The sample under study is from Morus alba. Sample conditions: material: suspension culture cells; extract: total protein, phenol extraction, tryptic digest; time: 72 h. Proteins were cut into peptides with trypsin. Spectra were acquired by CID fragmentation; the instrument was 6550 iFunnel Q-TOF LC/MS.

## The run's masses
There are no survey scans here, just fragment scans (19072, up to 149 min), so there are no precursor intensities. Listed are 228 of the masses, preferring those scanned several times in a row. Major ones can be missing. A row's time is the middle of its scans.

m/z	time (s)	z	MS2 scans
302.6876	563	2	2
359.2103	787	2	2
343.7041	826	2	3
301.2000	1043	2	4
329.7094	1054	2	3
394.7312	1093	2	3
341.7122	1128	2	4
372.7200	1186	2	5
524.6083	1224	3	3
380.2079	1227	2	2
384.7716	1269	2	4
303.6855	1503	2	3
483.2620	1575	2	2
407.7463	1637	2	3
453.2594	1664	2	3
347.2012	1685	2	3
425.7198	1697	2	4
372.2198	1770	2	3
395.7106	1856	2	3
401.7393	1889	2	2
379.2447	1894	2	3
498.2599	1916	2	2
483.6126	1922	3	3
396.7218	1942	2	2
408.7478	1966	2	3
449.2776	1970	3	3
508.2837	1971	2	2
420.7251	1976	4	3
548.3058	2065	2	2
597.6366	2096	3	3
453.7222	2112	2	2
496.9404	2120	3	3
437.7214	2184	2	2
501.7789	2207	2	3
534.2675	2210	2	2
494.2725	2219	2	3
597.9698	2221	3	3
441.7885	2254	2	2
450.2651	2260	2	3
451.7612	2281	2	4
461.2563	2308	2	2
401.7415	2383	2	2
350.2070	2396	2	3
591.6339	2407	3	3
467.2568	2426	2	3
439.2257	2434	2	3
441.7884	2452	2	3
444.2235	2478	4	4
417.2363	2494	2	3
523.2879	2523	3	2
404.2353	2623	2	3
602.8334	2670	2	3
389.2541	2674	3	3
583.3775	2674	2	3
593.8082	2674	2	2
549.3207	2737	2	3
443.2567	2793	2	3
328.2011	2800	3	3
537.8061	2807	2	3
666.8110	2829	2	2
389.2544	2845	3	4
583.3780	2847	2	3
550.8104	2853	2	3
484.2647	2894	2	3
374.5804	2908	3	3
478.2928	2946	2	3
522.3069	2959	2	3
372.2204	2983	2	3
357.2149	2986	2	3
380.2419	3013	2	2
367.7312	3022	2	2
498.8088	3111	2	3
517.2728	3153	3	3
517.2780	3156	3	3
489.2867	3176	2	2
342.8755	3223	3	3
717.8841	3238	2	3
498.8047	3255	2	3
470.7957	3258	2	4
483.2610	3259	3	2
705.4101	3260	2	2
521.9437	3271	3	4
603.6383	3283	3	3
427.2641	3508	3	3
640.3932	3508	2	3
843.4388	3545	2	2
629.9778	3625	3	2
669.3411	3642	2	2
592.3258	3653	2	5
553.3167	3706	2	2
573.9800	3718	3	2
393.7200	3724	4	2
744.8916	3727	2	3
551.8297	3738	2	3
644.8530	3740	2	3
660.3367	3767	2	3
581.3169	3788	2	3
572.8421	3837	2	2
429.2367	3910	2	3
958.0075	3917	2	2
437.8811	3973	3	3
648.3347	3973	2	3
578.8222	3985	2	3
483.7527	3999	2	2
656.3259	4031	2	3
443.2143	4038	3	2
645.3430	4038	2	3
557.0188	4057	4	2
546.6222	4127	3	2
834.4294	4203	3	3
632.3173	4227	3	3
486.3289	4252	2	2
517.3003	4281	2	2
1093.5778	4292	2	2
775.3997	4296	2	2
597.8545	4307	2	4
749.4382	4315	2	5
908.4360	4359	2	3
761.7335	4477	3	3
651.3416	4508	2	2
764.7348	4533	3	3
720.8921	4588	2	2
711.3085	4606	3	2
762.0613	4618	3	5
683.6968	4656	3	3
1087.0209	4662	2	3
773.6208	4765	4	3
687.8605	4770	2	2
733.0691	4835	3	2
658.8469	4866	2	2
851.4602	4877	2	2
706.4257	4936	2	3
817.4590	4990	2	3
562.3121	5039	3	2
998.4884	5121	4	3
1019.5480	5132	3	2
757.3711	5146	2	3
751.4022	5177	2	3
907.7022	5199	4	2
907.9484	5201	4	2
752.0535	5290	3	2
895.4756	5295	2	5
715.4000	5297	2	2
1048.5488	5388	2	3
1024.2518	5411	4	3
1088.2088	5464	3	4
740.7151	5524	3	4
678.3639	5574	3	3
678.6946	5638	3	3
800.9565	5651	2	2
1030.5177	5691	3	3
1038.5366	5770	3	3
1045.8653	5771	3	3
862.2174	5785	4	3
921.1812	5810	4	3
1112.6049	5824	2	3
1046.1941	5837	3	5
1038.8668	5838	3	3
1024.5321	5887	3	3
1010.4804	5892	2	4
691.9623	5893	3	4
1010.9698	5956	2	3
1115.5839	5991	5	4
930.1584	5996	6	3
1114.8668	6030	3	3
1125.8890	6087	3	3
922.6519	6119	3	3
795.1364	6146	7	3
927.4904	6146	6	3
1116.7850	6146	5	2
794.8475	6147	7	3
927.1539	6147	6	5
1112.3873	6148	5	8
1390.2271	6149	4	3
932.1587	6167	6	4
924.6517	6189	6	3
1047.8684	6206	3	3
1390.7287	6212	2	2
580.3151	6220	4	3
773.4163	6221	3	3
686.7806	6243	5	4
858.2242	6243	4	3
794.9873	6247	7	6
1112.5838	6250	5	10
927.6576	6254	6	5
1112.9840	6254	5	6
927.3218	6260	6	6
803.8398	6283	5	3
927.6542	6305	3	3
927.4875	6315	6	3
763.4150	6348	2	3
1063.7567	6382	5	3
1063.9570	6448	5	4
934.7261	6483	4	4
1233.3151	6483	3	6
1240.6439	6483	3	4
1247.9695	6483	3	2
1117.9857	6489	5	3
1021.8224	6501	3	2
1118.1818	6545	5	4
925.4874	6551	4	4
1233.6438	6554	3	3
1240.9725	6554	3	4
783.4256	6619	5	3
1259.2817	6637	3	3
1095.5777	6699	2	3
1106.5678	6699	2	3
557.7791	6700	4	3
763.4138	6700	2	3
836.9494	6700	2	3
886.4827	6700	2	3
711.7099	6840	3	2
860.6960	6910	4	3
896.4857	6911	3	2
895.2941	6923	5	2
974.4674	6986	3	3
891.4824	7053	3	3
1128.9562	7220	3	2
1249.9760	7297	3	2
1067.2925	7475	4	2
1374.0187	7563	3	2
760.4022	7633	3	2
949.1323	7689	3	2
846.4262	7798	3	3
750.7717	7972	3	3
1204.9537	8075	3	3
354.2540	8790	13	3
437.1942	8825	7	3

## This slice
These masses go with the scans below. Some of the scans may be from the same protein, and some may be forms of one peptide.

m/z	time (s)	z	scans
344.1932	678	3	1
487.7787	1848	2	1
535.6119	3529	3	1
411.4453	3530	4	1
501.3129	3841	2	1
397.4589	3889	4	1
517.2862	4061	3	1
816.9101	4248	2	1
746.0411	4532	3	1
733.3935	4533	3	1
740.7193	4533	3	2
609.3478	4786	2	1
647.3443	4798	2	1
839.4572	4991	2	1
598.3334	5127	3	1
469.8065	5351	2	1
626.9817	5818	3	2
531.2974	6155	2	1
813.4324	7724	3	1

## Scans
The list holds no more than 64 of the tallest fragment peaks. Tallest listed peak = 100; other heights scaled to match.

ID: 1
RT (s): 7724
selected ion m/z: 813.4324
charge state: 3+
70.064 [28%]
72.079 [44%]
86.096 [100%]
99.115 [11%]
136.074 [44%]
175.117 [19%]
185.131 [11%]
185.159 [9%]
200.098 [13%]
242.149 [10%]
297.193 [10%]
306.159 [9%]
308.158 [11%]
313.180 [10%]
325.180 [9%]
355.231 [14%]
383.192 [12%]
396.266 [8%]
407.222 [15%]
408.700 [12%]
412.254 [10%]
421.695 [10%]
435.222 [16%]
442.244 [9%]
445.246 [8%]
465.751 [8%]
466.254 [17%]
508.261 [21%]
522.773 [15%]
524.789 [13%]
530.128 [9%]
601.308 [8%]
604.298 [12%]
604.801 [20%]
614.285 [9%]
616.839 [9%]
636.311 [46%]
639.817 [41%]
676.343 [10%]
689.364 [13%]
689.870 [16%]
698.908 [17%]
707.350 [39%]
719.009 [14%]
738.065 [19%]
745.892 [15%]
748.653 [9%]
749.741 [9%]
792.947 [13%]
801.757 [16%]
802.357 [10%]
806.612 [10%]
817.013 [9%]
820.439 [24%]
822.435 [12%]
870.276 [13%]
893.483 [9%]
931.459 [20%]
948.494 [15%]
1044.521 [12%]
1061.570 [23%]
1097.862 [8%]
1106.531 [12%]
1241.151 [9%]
Peak annotations: immonium P = 70.064 | immonium V = 72.079 | immonium L/I = 86.096 | immonium Y = 136.074 | y1 = 175.117 | b2 = 185.131 | internal IQ = 242.149 | y2 = 306.159 | internal IQL = 355.231 | internal AVIQ = 412.254 | b4 = 435.222 | internal PIYA = 445.246 | y8-18(2+) = 465.751 | y4 = 508.261 | y9-17(2+) = 522.773 | y5 = 636.311 | y12-17(2+) = 689.364 | y12-17(2+) 13C = 689.870 | y6 = 707.350 | y13-17(2+) = 745.892 | y7 = 820.439 | b9 = 931.459 | y8 = 948.494 | b10 = 1044.521 | y9 = 1061.570
ID: LASYGVENPIYAVIQLAQTTMR
Reliability: 0.99
From: Band 7 domain-containing protein (L484_001583, W9QC73, Morus notabilis)

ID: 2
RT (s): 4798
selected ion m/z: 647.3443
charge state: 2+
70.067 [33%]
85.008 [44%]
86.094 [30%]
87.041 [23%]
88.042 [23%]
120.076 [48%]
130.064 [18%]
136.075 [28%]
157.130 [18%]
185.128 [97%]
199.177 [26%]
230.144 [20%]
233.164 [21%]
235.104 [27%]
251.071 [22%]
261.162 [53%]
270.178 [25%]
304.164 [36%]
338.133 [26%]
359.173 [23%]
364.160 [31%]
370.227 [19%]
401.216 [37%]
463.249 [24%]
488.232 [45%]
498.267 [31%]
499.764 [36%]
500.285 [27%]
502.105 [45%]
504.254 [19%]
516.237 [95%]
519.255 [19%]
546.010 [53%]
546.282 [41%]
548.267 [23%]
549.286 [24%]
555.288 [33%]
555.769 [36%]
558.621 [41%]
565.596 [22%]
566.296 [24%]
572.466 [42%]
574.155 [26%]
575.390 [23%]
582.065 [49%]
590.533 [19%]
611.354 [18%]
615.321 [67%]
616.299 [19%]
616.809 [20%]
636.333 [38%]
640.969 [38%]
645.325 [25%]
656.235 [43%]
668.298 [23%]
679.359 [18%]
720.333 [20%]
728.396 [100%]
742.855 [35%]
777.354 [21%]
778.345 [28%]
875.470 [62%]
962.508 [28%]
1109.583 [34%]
Peak annotations: immonium P = 70.067 | immonium L/I = 86.094 | a2 = 157.130 | b2 = 185.128 | y2 = 304.164 | b4-18 = 401.216 | y4 = 516.237 | y9-18(2+) = 546.282 | y9(2+) = 555.288 | b5 = 566.296 | y5 = 615.321 | y6 = 728.396 | y7 = 875.470 | y8 = 962.508 | y9 = 1109.583
ID: AIFSFIVPDQ(deam)R
Reliability: 0.99
From: Mitochondrial outer membrane protein porin of 36 kDa (L484_021090, W9R9M3, Morus notabilis)

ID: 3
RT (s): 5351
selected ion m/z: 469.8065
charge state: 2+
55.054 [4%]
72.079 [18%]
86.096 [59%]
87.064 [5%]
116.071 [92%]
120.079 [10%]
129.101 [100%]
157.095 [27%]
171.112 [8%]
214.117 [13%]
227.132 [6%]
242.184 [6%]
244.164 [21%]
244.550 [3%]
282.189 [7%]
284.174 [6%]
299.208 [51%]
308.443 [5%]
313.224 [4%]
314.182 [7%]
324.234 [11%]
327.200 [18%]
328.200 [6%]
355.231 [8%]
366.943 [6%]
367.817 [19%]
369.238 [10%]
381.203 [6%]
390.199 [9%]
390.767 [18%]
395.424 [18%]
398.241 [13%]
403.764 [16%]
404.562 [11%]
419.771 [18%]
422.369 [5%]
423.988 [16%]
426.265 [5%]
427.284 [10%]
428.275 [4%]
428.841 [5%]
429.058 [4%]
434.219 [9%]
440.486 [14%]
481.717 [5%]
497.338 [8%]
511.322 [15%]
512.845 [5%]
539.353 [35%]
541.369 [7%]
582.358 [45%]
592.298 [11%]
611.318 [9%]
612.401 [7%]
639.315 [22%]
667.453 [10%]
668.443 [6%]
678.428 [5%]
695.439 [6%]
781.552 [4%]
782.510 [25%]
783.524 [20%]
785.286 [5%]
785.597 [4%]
Peak annotations: immonium L/I = 86.096 | y1 = 116.071 | a1 = 129.101 | b1 = 157.095 | internal GL = 171.112 | b2 = 214.117 | internal LK = 242.184 | y2 = 244.164 | a3 = 299.208 | internal ALK = 313.224 | b3 = 327.200 | internal GLAL = 355.231 | b4 = 398.241 | b8-17(2+) = 403.764 | b5 = 511.322 | y5 = 541.369 | b6 = 582.358 | y6 = 612.401 | b7 = 695.439 | y8 = 782.510
ID: (carb)-IGLALALKP
Reliability: 0.65
Close rivals: (carb)-LGLALALKP (prob. 0.25)
From: Mitochondrial outer membrane protein porin of 36 kDa (L484_021090, W9R9M3, Morus notabilis)

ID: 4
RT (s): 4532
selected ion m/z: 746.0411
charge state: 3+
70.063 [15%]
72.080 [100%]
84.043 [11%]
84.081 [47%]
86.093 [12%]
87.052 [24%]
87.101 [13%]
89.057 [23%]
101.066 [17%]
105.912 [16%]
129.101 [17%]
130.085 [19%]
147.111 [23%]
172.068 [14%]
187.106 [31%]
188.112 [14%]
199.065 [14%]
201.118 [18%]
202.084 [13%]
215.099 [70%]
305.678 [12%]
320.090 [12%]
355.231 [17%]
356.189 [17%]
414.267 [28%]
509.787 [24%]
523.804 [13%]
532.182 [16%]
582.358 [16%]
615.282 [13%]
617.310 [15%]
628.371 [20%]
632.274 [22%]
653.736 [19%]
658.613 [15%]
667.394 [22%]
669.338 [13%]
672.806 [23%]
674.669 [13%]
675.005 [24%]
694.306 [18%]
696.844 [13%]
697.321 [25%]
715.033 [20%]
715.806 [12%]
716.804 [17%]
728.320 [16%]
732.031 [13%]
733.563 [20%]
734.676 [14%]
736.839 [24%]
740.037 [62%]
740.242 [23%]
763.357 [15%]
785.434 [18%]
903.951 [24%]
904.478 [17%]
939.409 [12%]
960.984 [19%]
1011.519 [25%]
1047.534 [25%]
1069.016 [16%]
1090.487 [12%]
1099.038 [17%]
Peak annotations: immonium P = 70.063 | immonium V = 72.080 | immonium E-18 = 84.043 | immonium K-17 = 84.081 | immonium L/I = 86.093 | y1-18 = 129.101 | y1-17 = 130.085 | y1 = 147.111 | a2 = 187.106 | b2 = 215.099 | y4 = 414.267 | y6 = 582.358 | y19(3+) = 674.669 | y19(3+) 13C = 675.005 | p-18(3+) = 740.037 | y17(2+) = 903.951 | y18(2+) = 960.984 | y19(2+) = 1011.519 | y20(2+) = 1069.016
ID: VDTNSNLLTTITVDEPAPGLK with a calcium ion in place of two protons (+37.947 Da); the site is not settled
Reliability: 0.40
From: Mitochondrial outer membrane protein porin of 36 kDa (L484_021090, W9R9M3, Morus notabilis), if the peptide is right

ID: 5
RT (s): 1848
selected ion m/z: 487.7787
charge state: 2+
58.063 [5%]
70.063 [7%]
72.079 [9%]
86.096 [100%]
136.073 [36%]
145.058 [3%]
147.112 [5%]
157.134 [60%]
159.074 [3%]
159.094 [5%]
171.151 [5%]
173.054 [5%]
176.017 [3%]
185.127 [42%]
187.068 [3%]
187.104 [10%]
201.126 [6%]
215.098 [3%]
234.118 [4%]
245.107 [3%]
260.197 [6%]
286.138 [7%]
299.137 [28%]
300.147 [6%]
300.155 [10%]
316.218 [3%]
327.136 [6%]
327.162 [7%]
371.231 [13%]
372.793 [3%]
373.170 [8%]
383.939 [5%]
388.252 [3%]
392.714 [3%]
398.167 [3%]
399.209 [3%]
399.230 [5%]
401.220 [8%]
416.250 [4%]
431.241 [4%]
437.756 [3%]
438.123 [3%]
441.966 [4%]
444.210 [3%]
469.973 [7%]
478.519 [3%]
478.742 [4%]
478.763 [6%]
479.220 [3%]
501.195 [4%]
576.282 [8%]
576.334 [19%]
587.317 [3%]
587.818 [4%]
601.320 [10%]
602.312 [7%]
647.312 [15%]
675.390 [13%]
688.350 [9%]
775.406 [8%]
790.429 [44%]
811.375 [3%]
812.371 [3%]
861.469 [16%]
Peak annotations: immonium V = 72.079 | immonium L/I = 86.096 | y1 = 147.112 | a2 = 157.134 | b2 = 185.127 | y2 = 260.197 | internal ADV = 286.138 | b3 = 300.155 | y3-17 = 371.231 | internal ADVS = 373.170 | y3 = 388.252 | b4 = 399.230 | y8(2+) = 431.241 | y5 = 576.334 | y6 = 675.390 | y7 = 790.429 | y8 = 861.469
ID: LADVSTQLK
Reliability: 0.99
From: Mitochondrial outer membrane protein porin of 36 kDa (L484_021090, W9R9M3, Morus notabilis)

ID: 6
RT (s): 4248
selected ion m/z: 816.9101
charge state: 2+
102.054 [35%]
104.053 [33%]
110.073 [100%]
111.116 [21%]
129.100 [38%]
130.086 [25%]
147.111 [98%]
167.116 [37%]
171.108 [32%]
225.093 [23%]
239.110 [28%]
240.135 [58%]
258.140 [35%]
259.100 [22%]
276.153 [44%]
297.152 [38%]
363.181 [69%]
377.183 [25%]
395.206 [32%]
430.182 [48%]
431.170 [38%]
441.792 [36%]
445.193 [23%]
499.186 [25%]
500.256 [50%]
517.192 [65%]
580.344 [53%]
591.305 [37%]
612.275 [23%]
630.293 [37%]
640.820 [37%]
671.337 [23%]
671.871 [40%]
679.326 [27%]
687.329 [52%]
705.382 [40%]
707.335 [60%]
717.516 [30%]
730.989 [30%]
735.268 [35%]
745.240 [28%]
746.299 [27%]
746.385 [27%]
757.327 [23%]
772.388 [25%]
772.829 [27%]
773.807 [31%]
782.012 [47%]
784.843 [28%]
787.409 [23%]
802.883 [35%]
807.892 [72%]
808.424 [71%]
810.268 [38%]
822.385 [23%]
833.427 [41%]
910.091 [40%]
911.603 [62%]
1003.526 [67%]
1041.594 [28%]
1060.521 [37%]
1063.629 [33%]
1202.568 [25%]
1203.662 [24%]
Peak annotations: immonium E = 102.054 | immonium H = 110.073 | y1-17 = 130.086 | y1 = 147.111 | y2-18 = 258.140 | y2 = 276.153 | y3 = 363.181 | internal DLSE = 445.193 | b4-18 = 499.186 | y5 = 591.305 | b5-18 = 612.275 | b5 = 630.293 | b12(2+) = 679.326 | p-18(2+) = 807.892 | y7 = 833.427 | y9 = 1003.526 | y11 = 1203.662
ID: (fo)-YTHSLGLELDLSEK
Reliability: 0.65
Close rivals: YTHS(fo)LGLELDLSEK (prob. 0.15); YT(fo)HSLGLELDLSEK (prob. 0.10)
From: Glutaredoxin-dependent peroxiredoxin (L484_001936, W9SEV0, Morus notabilis)

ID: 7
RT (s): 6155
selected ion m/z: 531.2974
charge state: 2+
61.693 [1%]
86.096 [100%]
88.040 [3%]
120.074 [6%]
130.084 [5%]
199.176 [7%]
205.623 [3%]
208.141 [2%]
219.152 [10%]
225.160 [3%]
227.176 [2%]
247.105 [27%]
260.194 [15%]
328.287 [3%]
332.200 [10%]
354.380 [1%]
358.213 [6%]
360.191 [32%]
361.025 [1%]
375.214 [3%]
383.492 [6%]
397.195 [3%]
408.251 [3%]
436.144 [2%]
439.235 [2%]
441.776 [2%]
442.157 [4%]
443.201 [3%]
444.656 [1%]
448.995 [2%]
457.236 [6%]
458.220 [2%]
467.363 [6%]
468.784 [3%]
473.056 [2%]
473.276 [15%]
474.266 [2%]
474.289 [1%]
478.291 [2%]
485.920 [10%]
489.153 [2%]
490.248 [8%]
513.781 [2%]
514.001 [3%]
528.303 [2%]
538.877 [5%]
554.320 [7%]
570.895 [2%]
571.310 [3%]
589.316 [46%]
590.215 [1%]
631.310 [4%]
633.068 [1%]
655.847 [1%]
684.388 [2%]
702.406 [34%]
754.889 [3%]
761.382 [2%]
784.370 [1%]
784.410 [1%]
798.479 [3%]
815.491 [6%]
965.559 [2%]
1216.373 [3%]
Peak annotations: immonium L/I = 86.096 | immonium D = 88.040 | y1-17 = 130.084 | internal LL = 227.176 | b2 = 247.105 | y2 = 260.194 | a3 = 332.200 | b3 = 360.191 | y7(2+) = 408.251 | b4 = 473.276 | y4 = 490.248 | y5-18 = 571.310 | y5 = 589.316 | y6-18 = 684.388 | y6 = 702.406 | y7 = 815.491
ID: (fo)-FALLVDDLK
Reliability: 0.90
From: Glutaredoxin-dependent peroxiredoxin (L484_001936, W9SEV0, Morus notabilis)

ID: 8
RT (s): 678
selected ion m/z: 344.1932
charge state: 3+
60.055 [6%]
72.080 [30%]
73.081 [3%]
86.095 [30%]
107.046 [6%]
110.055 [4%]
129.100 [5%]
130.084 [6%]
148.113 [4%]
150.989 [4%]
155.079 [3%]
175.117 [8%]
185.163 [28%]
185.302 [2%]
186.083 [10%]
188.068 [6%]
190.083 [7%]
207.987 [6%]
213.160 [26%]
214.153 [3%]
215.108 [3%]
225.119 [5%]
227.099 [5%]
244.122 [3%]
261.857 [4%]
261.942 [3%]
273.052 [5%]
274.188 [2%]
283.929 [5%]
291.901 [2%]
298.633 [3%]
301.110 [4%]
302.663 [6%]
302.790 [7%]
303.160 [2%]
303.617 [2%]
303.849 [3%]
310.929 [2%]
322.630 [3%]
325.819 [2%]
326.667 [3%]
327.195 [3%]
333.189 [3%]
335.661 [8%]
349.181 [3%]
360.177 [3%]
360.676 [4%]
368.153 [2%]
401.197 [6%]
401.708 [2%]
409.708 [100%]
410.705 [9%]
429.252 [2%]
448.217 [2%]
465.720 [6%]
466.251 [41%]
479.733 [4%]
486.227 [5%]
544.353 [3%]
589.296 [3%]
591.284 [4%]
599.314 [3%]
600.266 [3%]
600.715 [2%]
Peak annotations: immonium V = 72.080 | immonium L/I = 86.095 | y1 = 175.117 | a2 = 185.163 | b2 = 213.160 | y5(2+) = 302.663 | y3 = 333.189 | y6(2+) = 360.177 | y7-17(2+) = 401.197 | y7(2+) = 409.708 | y4 = 448.217 | y8(2+) = 466.251
ID: VIVDRDTGR
Reliability: 0.99
From: Glycine-rich RNA-binding protein 2 (L484_007114, W9RRE1, Morus notabilis)

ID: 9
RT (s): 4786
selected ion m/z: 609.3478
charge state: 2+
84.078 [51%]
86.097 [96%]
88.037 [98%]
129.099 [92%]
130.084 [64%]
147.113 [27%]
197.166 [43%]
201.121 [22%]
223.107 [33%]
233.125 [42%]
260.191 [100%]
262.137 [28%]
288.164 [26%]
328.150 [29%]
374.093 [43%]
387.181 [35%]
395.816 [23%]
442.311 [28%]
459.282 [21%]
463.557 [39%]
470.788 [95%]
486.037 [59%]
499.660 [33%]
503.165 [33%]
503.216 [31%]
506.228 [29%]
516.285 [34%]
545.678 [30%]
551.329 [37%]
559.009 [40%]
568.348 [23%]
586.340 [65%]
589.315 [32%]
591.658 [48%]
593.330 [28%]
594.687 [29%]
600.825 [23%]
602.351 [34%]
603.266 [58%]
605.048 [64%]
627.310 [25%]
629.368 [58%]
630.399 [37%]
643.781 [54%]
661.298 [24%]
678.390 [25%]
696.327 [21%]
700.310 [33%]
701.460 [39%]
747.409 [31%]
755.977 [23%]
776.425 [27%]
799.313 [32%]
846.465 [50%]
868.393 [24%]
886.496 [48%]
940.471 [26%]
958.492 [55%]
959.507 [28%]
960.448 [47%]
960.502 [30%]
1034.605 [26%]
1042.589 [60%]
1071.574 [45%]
Peak annotations: -
ID: not identified

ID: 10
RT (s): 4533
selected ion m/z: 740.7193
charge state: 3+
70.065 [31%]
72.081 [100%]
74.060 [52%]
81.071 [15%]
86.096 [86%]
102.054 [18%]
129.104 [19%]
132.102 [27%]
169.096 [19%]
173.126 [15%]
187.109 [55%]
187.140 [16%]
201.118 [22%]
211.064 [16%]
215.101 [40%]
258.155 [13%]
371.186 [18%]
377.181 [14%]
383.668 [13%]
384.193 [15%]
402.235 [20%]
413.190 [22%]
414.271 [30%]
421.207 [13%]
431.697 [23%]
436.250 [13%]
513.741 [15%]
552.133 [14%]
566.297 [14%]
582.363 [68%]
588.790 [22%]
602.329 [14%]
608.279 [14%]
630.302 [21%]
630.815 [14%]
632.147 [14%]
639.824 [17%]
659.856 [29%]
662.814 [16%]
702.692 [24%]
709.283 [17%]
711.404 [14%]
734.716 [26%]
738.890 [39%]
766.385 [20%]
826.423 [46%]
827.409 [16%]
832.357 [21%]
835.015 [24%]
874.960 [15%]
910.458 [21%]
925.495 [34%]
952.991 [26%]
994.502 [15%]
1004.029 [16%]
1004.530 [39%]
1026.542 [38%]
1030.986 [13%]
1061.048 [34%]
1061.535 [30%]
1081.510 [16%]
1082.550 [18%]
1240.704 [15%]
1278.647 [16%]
Peak annotations: -
ID: no confident match

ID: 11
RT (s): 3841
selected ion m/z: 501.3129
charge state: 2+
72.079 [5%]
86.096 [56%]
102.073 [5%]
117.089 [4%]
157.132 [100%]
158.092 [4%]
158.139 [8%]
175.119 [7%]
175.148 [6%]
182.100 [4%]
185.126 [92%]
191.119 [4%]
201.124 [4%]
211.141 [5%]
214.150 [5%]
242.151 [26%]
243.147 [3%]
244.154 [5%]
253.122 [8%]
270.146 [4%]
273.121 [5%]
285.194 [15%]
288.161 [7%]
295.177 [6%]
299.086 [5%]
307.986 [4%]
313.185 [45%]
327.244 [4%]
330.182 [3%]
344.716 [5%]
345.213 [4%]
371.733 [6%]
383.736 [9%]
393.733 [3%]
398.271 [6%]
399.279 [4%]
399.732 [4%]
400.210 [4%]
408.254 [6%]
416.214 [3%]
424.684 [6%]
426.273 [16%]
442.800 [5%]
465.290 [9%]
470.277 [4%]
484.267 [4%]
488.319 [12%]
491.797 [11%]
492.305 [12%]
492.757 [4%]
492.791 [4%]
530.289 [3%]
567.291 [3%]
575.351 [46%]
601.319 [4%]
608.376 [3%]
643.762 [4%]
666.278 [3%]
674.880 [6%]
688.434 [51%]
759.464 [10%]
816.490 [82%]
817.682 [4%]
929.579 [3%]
Peak annotations: immonium V = 72.079 | immonium L/I = 86.096 | y1-17 = 158.092 | y1 = 175.119 | internal AAV = 242.151 | a4 = 285.194 | b4-18 = 295.177 | b4 = 313.185 | y6(2+) = 344.716 | b5-18 = 408.254 | b5 = 426.273 | y9(2+) = 465.290 | y4 = 488.319 | p-18(2+) = 491.797 | p-17(2+) = 492.305 | y5 = 575.351 | y6 = 688.434 | y9 = 929.579
ID: AAAVISTVLR picked at isotope +1
Reliability: 0.85
Close rivals: AAVAISTVLR picked at isotope +1 (prob. 0.10)
From: Uncharacterized protein (L484_024449, W9RX67, Morus notabilis)

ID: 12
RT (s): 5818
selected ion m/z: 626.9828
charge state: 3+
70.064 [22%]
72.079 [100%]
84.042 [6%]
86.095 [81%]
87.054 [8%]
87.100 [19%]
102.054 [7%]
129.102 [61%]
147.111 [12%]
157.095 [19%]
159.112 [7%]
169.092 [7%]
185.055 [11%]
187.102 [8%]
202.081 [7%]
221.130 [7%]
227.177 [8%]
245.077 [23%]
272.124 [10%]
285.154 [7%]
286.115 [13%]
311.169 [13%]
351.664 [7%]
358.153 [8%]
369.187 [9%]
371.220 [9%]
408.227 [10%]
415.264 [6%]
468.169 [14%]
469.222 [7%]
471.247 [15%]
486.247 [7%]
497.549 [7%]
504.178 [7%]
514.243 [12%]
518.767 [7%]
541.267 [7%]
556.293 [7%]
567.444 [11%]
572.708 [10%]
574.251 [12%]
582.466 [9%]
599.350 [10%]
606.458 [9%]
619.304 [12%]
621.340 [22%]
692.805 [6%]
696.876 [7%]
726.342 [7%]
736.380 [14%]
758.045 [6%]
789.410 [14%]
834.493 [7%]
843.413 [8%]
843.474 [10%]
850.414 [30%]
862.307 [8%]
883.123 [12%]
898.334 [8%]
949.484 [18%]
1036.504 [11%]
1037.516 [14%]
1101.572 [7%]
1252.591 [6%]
Peak annotations: immonium P = 70.064 | immonium V = 72.079 | immonium E-18 = 84.042 | immonium L/I = 86.095 | immonium N = 87.054 | immonium L/I 13C = 87.100 | immonium E = 102.054 | a2 = 129.102 | y1 = 147.111 | b2 = 157.095 | internal DE = 245.077 | b3 = 272.124 | y5(2+) = 311.169 | b5 = 514.243 | y9(2+) = 518.767 | y5 = 621.340 | y6 = 736.380 | b8 = 843.413 | y7 = 850.414 | y8 = 949.484 | y9 = 1036.504 | y9 13C = 1037.516 | y11 = 1252.591
ID: GVDELLCISVNDPFVMK
Reliability: 0.99
From: Glutaredoxin-dependent peroxiredoxin (L484_001936, W9SEV0, Morus notabilis)

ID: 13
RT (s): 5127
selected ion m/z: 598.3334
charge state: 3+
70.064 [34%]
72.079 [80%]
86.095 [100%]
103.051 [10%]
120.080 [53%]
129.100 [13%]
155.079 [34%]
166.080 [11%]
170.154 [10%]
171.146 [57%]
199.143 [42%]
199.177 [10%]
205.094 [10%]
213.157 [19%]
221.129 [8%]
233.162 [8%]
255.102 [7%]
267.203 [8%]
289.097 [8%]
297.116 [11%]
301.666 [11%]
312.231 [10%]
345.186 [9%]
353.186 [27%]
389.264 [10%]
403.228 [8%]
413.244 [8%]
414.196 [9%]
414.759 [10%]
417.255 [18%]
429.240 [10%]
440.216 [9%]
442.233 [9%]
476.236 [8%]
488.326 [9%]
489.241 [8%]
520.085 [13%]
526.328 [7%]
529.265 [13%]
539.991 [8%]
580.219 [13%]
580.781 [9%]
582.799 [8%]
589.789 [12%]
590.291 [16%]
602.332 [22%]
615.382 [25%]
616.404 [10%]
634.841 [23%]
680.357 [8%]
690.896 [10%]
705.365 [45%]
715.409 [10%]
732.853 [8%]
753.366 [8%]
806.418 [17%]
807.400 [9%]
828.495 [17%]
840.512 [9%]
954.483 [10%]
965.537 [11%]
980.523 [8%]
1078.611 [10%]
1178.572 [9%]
Peak annotations: immonium P = 70.064 | immonium V = 72.079 | immonium L/I = 86.095 | immonium F = 120.080 | a2 = 171.146 | b2 = 199.143 | b3 = 312.231 | y6(2+) = 353.186 | internal VLFG = 417.255 | y4-18 = 489.241 | y11-18(2+) = 580.781 | y11(2+) = 589.789 | y5-18 = 590.291 | b6 = 615.382 | y6 = 705.365 | y14-17(2+) = 732.853 | y7 = 806.418 | b9 = 840.512 | y11 = 1178.572
ID: VVLFGVPGAFTPTC(cam)SLK
Reliability: 0.90
From: Glutaredoxin-dependent peroxiredoxin (L484_001936, W9SEV0, Morus notabilis)
Probable second peptide in the scan: LVAELPEGGVLLLENAR/3 at m/z 598.35, with b4 = 413.244 | b5 = 526.328 | y5 = 602.332 | y7 = 828.495 | b10 = 965.537

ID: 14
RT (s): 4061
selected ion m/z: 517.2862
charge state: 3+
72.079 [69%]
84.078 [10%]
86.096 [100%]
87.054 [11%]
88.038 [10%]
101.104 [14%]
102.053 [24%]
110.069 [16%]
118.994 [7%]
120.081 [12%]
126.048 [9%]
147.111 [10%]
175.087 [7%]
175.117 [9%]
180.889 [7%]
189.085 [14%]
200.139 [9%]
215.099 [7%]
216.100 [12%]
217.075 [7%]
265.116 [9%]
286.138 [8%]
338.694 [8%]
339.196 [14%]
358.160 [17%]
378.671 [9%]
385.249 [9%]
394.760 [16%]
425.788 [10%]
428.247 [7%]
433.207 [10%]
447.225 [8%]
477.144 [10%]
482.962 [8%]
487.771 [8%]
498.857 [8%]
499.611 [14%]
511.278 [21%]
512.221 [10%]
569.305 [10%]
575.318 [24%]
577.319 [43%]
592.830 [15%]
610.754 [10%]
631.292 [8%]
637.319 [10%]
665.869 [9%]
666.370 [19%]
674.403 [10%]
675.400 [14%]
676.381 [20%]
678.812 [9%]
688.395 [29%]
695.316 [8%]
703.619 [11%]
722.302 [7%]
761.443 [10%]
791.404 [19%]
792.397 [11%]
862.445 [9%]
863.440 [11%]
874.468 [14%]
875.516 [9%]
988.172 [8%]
Peak annotations: immonium V = 72.079 | immonium L/I = 86.096 | immonium D = 88.038 | immonium E = 102.053 | immonium F = 120.081 | y1 = 147.111 | internal ST = 189.085 | internal DV = 215.099 | internal ADV = 286.138 | y6(2+) = 338.694 | b4 = 428.247 | p-18(3+) = 511.278 | b5 = 575.318 | y5 = 577.319 | b12-17(2+) = 637.319 | y6 = 676.381 | b6 = 688.395 | y7 = 791.404 | y8 = 862.445 | b8 = 874.468
ID: KGELFLADVSTQ(deam)LK
Reliability: 0.90
From: Mitochondrial outer membrane protein porin of 36 kDa (L484_021090, W9R9M3, Morus notabilis)

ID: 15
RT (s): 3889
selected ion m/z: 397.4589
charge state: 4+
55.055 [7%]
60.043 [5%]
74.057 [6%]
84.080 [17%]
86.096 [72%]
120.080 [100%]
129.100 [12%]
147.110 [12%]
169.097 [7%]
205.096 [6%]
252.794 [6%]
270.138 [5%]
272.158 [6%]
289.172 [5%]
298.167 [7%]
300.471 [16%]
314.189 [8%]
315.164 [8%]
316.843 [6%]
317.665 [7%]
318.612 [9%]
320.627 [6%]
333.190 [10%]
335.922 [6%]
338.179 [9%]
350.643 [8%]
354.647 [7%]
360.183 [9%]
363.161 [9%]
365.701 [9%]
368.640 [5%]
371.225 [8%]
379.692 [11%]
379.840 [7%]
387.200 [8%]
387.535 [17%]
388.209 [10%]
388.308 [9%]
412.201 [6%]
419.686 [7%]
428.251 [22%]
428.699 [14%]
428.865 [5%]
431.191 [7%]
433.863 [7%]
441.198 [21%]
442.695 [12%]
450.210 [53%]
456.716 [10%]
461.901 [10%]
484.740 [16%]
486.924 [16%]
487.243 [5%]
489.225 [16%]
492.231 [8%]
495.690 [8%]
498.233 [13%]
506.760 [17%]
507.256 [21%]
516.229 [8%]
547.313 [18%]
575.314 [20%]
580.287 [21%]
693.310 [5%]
Peak annotations: -
ID: not identified

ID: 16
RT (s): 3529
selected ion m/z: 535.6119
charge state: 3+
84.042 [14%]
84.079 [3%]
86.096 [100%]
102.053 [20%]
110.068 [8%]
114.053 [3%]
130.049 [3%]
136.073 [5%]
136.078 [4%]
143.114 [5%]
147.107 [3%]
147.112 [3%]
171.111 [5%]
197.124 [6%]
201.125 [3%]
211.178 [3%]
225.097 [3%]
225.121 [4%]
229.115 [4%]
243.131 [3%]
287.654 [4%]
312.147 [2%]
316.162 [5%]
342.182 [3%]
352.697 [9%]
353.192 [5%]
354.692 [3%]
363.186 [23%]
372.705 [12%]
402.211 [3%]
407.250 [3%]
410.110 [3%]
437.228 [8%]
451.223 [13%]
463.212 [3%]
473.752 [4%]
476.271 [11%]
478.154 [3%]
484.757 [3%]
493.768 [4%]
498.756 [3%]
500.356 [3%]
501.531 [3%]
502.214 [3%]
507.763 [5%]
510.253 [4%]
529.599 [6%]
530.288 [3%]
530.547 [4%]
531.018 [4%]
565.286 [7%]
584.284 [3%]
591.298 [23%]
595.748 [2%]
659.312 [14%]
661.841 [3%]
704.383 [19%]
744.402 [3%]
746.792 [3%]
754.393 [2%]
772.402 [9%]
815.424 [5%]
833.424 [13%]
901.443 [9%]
Peak annotations: immonium K-17 = 84.079 | immonium L/I = 86.096 | immonium H = 110.068 | immonium Y = 136.078 | y1 = 147.112 | internal LG = 171.111 | internal HS = 225.097 | y6(2+) = 352.697 | y3 = 363.186 | b8(2+) = 451.223 | y8(2+) = 473.752 | y4 = 476.271 | b9-18(2+) = 498.756 | b9(2+) = 507.763 | p-18(3+) = 529.599 | b10(2+) = 565.286 | b5-18 = 584.284 | y5 = 591.298 | b6 = 659.312 | y12-18(2+) = 661.841 | y6 = 704.383 | a7 = 744.402 | b7-18 = 754.393 | b7 = 772.402 | y7-18 = 815.424 | y7 = 833.424 | b8 = 901.443
ID: YTHSLGLELDLSEK
Reliability: 0.99
From: Glutaredoxin-dependent peroxiredoxin (L484_001936, W9SEV0, Morus notabilis)

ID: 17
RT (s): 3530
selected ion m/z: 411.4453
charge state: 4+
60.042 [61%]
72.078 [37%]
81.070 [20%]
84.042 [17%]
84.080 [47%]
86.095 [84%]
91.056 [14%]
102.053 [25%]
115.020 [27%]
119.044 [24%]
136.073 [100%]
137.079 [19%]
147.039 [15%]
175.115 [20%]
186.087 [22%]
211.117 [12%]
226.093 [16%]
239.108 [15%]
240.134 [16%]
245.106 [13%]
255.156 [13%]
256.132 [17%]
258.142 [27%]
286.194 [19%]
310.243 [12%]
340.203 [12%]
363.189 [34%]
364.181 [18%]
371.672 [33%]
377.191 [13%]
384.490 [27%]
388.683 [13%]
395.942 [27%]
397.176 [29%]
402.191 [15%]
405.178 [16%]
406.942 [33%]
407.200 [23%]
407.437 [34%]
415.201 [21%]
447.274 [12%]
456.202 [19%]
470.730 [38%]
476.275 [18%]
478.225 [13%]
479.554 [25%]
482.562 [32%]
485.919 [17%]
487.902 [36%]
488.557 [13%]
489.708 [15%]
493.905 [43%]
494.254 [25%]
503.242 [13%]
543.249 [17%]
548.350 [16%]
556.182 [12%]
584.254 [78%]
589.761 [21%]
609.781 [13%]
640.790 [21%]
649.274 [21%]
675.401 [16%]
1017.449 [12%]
Peak annotations: -
ID: unassigned

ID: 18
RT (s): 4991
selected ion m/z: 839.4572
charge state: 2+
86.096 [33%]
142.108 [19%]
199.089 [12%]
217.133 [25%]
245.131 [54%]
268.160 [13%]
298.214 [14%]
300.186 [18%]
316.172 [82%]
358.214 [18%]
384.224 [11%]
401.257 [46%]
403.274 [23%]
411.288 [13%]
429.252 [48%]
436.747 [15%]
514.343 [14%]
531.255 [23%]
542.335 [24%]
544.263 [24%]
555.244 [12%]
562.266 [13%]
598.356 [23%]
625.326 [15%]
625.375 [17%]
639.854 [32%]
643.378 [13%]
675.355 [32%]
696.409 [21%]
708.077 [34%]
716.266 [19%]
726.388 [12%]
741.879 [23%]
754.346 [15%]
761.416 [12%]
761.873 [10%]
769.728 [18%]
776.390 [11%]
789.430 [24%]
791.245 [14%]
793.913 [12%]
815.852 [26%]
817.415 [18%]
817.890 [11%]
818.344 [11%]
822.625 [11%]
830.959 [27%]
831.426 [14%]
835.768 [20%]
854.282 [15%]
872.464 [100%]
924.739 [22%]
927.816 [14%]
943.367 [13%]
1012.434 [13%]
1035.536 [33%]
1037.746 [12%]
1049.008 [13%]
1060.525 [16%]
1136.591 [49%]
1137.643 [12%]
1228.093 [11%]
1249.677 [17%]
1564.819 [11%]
Peak annotations: immonium L/I = 86.096 | a2 = 217.133 | b2 = 245.131 | internal ALL = 298.214 | b3 = 316.172 | a4 = 401.257 | b4 = 429.252 | y8(2+) = 436.747 | a5 = 514.343 | b5 = 542.335 | y11(2+) = 625.326 | b6-18 = 625.375 | b6 = 643.378 | p-17(2+) = 830.959 | y8 = 872.464 | y9 = 1035.536 | y10 = 1136.591 | y11 = 1249.677 | y14 = 1564.819
ID: LMALLTYPSVEEAIK
Reliability: 0.99
From: chorismate mutase (L484_020959, W9QTD0, Morus notabilis)

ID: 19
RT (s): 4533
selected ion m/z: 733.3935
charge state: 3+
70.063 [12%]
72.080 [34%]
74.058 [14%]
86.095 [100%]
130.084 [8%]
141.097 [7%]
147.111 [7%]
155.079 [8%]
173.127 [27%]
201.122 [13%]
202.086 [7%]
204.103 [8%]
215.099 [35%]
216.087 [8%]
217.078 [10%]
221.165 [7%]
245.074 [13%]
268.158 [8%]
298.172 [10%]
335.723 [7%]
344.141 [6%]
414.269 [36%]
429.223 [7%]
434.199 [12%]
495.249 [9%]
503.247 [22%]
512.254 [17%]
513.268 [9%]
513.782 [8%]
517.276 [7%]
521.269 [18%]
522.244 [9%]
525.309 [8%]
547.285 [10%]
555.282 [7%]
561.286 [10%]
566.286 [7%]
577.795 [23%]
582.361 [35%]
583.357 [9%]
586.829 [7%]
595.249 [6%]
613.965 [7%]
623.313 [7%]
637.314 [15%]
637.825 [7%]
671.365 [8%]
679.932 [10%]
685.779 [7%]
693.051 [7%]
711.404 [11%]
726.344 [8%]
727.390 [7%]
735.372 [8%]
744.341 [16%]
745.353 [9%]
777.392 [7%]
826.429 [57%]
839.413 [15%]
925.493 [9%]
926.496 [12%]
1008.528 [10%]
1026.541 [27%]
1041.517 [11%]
Peak annotations: immonium P = 70.063 | immonium V = 72.080 | immonium L/I = 86.095 | y1-17 = 130.084 | y1 = 147.111 | internal TV-28 = 173.127 | internal TV = 201.122 | b2 = 215.099 | internal DE = 245.074 | y4 = 414.269 | y10(2+) = 513.782 | y6 = 582.361 | y13(2+) = 671.365 | y7 = 711.404 | b7-18 = 726.344 | p-18(3+) = 727.390 | b7 = 744.341 | y8 = 826.429 | b8-18 = 839.413 | y9 = 925.493 | y10-18 = 1008.528 | y10 = 1026.541 | b10-18 = 1041.517
ID: VDTNSNLLTTITVDEPAPGLK
Reliability: 0.99
From: Mitochondrial outer membrane protein porin of 36 kDa (L484_021090, W9R9M3, Morus notabilis)

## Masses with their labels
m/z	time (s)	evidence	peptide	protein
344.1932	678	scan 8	VIVDRDTGR	Glycine-rich RNA-binding protein 2 (W9RRE1)
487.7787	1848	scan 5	LADVSTQLK	Mitochondrial outer membrane protein porin of 36 kDa (W9R9M3)
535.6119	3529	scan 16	YTHSLGLELDLSEK	Glutaredoxin-dependent peroxiredoxin (W9SEV0)
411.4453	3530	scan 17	unassigned	-
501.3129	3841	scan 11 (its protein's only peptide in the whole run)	AAAVISTVLR picked at isotope +1	Uncharacterized protein (W9RX67) (rests on one peptide)
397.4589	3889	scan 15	unassigned	-
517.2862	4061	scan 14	KGELFLADVSTQ(deam)LK	Mitochondrial outer membrane protein porin of 36 kDa (W9R9M3)
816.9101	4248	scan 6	(fo)-YTHSLGLELDLSEK (site uncertain)	Glutaredoxin-dependent peroxiredoxin (W9SEV0)
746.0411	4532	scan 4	VDTNSNLLTTITVDEPAPGLK with a calcium ion in place of two protons (+37.947 Da) (unlocalised) (only a guess)	Mitochondrial outer membrane protein porin of 36 kDa (W9R9M3), if the peptide is right
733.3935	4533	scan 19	VDTNSNLLTTITVDEPAPGLK	Mitochondrial outer membrane protein porin of 36 kDa (W9R9M3)
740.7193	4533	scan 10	unassigned	-
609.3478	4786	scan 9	unassigned	-
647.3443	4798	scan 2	AIFSFIVPDQ(deam)R	Mitochondrial outer membrane protein porin of 36 kDa (W9R9M3)
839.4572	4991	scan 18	LMALLTYPSVEEAIK	chorismate mutase (W9QTD0)
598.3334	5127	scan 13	VVLFGVPGAFTPTC(cam)SLK	Glutaredoxin-dependent peroxiredoxin (W9SEV0)
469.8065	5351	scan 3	(carb)-IGLALALKP (I or L uncertain)	Mitochondrial outer membrane protein porin of 36 kDa (W9R9M3)
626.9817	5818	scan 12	GVDELLCISVNDPFVMK	Glutaredoxin-dependent peroxiredoxin (W9SEV0)
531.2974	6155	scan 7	(fo)-FALLVDDLK	Glutaredoxin-dependent peroxiredoxin (W9SEV0)
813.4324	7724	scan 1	LASYGVENPIYAVIQLAQTTMR	Band 7 domain-containing protein (W9QC73)

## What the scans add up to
- Scans 2, 3, 5, 14 and 19: 5 peptides of Mitochondrial outer membrane protein porin of 36 kDa (L484_021090, W9R9M3, Morus notabilis). These scans cover residues 48-61, 71-102 and 268-276 of its 276 residues. Scan 4 may belong here too.
- Scans 6, 7, 12, 13 and 16: 4 peptides of Glutaredoxin-dependent peroxiredoxin (L484_001936, W9SEV0, Morus notabilis). These scans cover residues 38-54, 70-86, 108-121 and 130-138 of its 162 residues.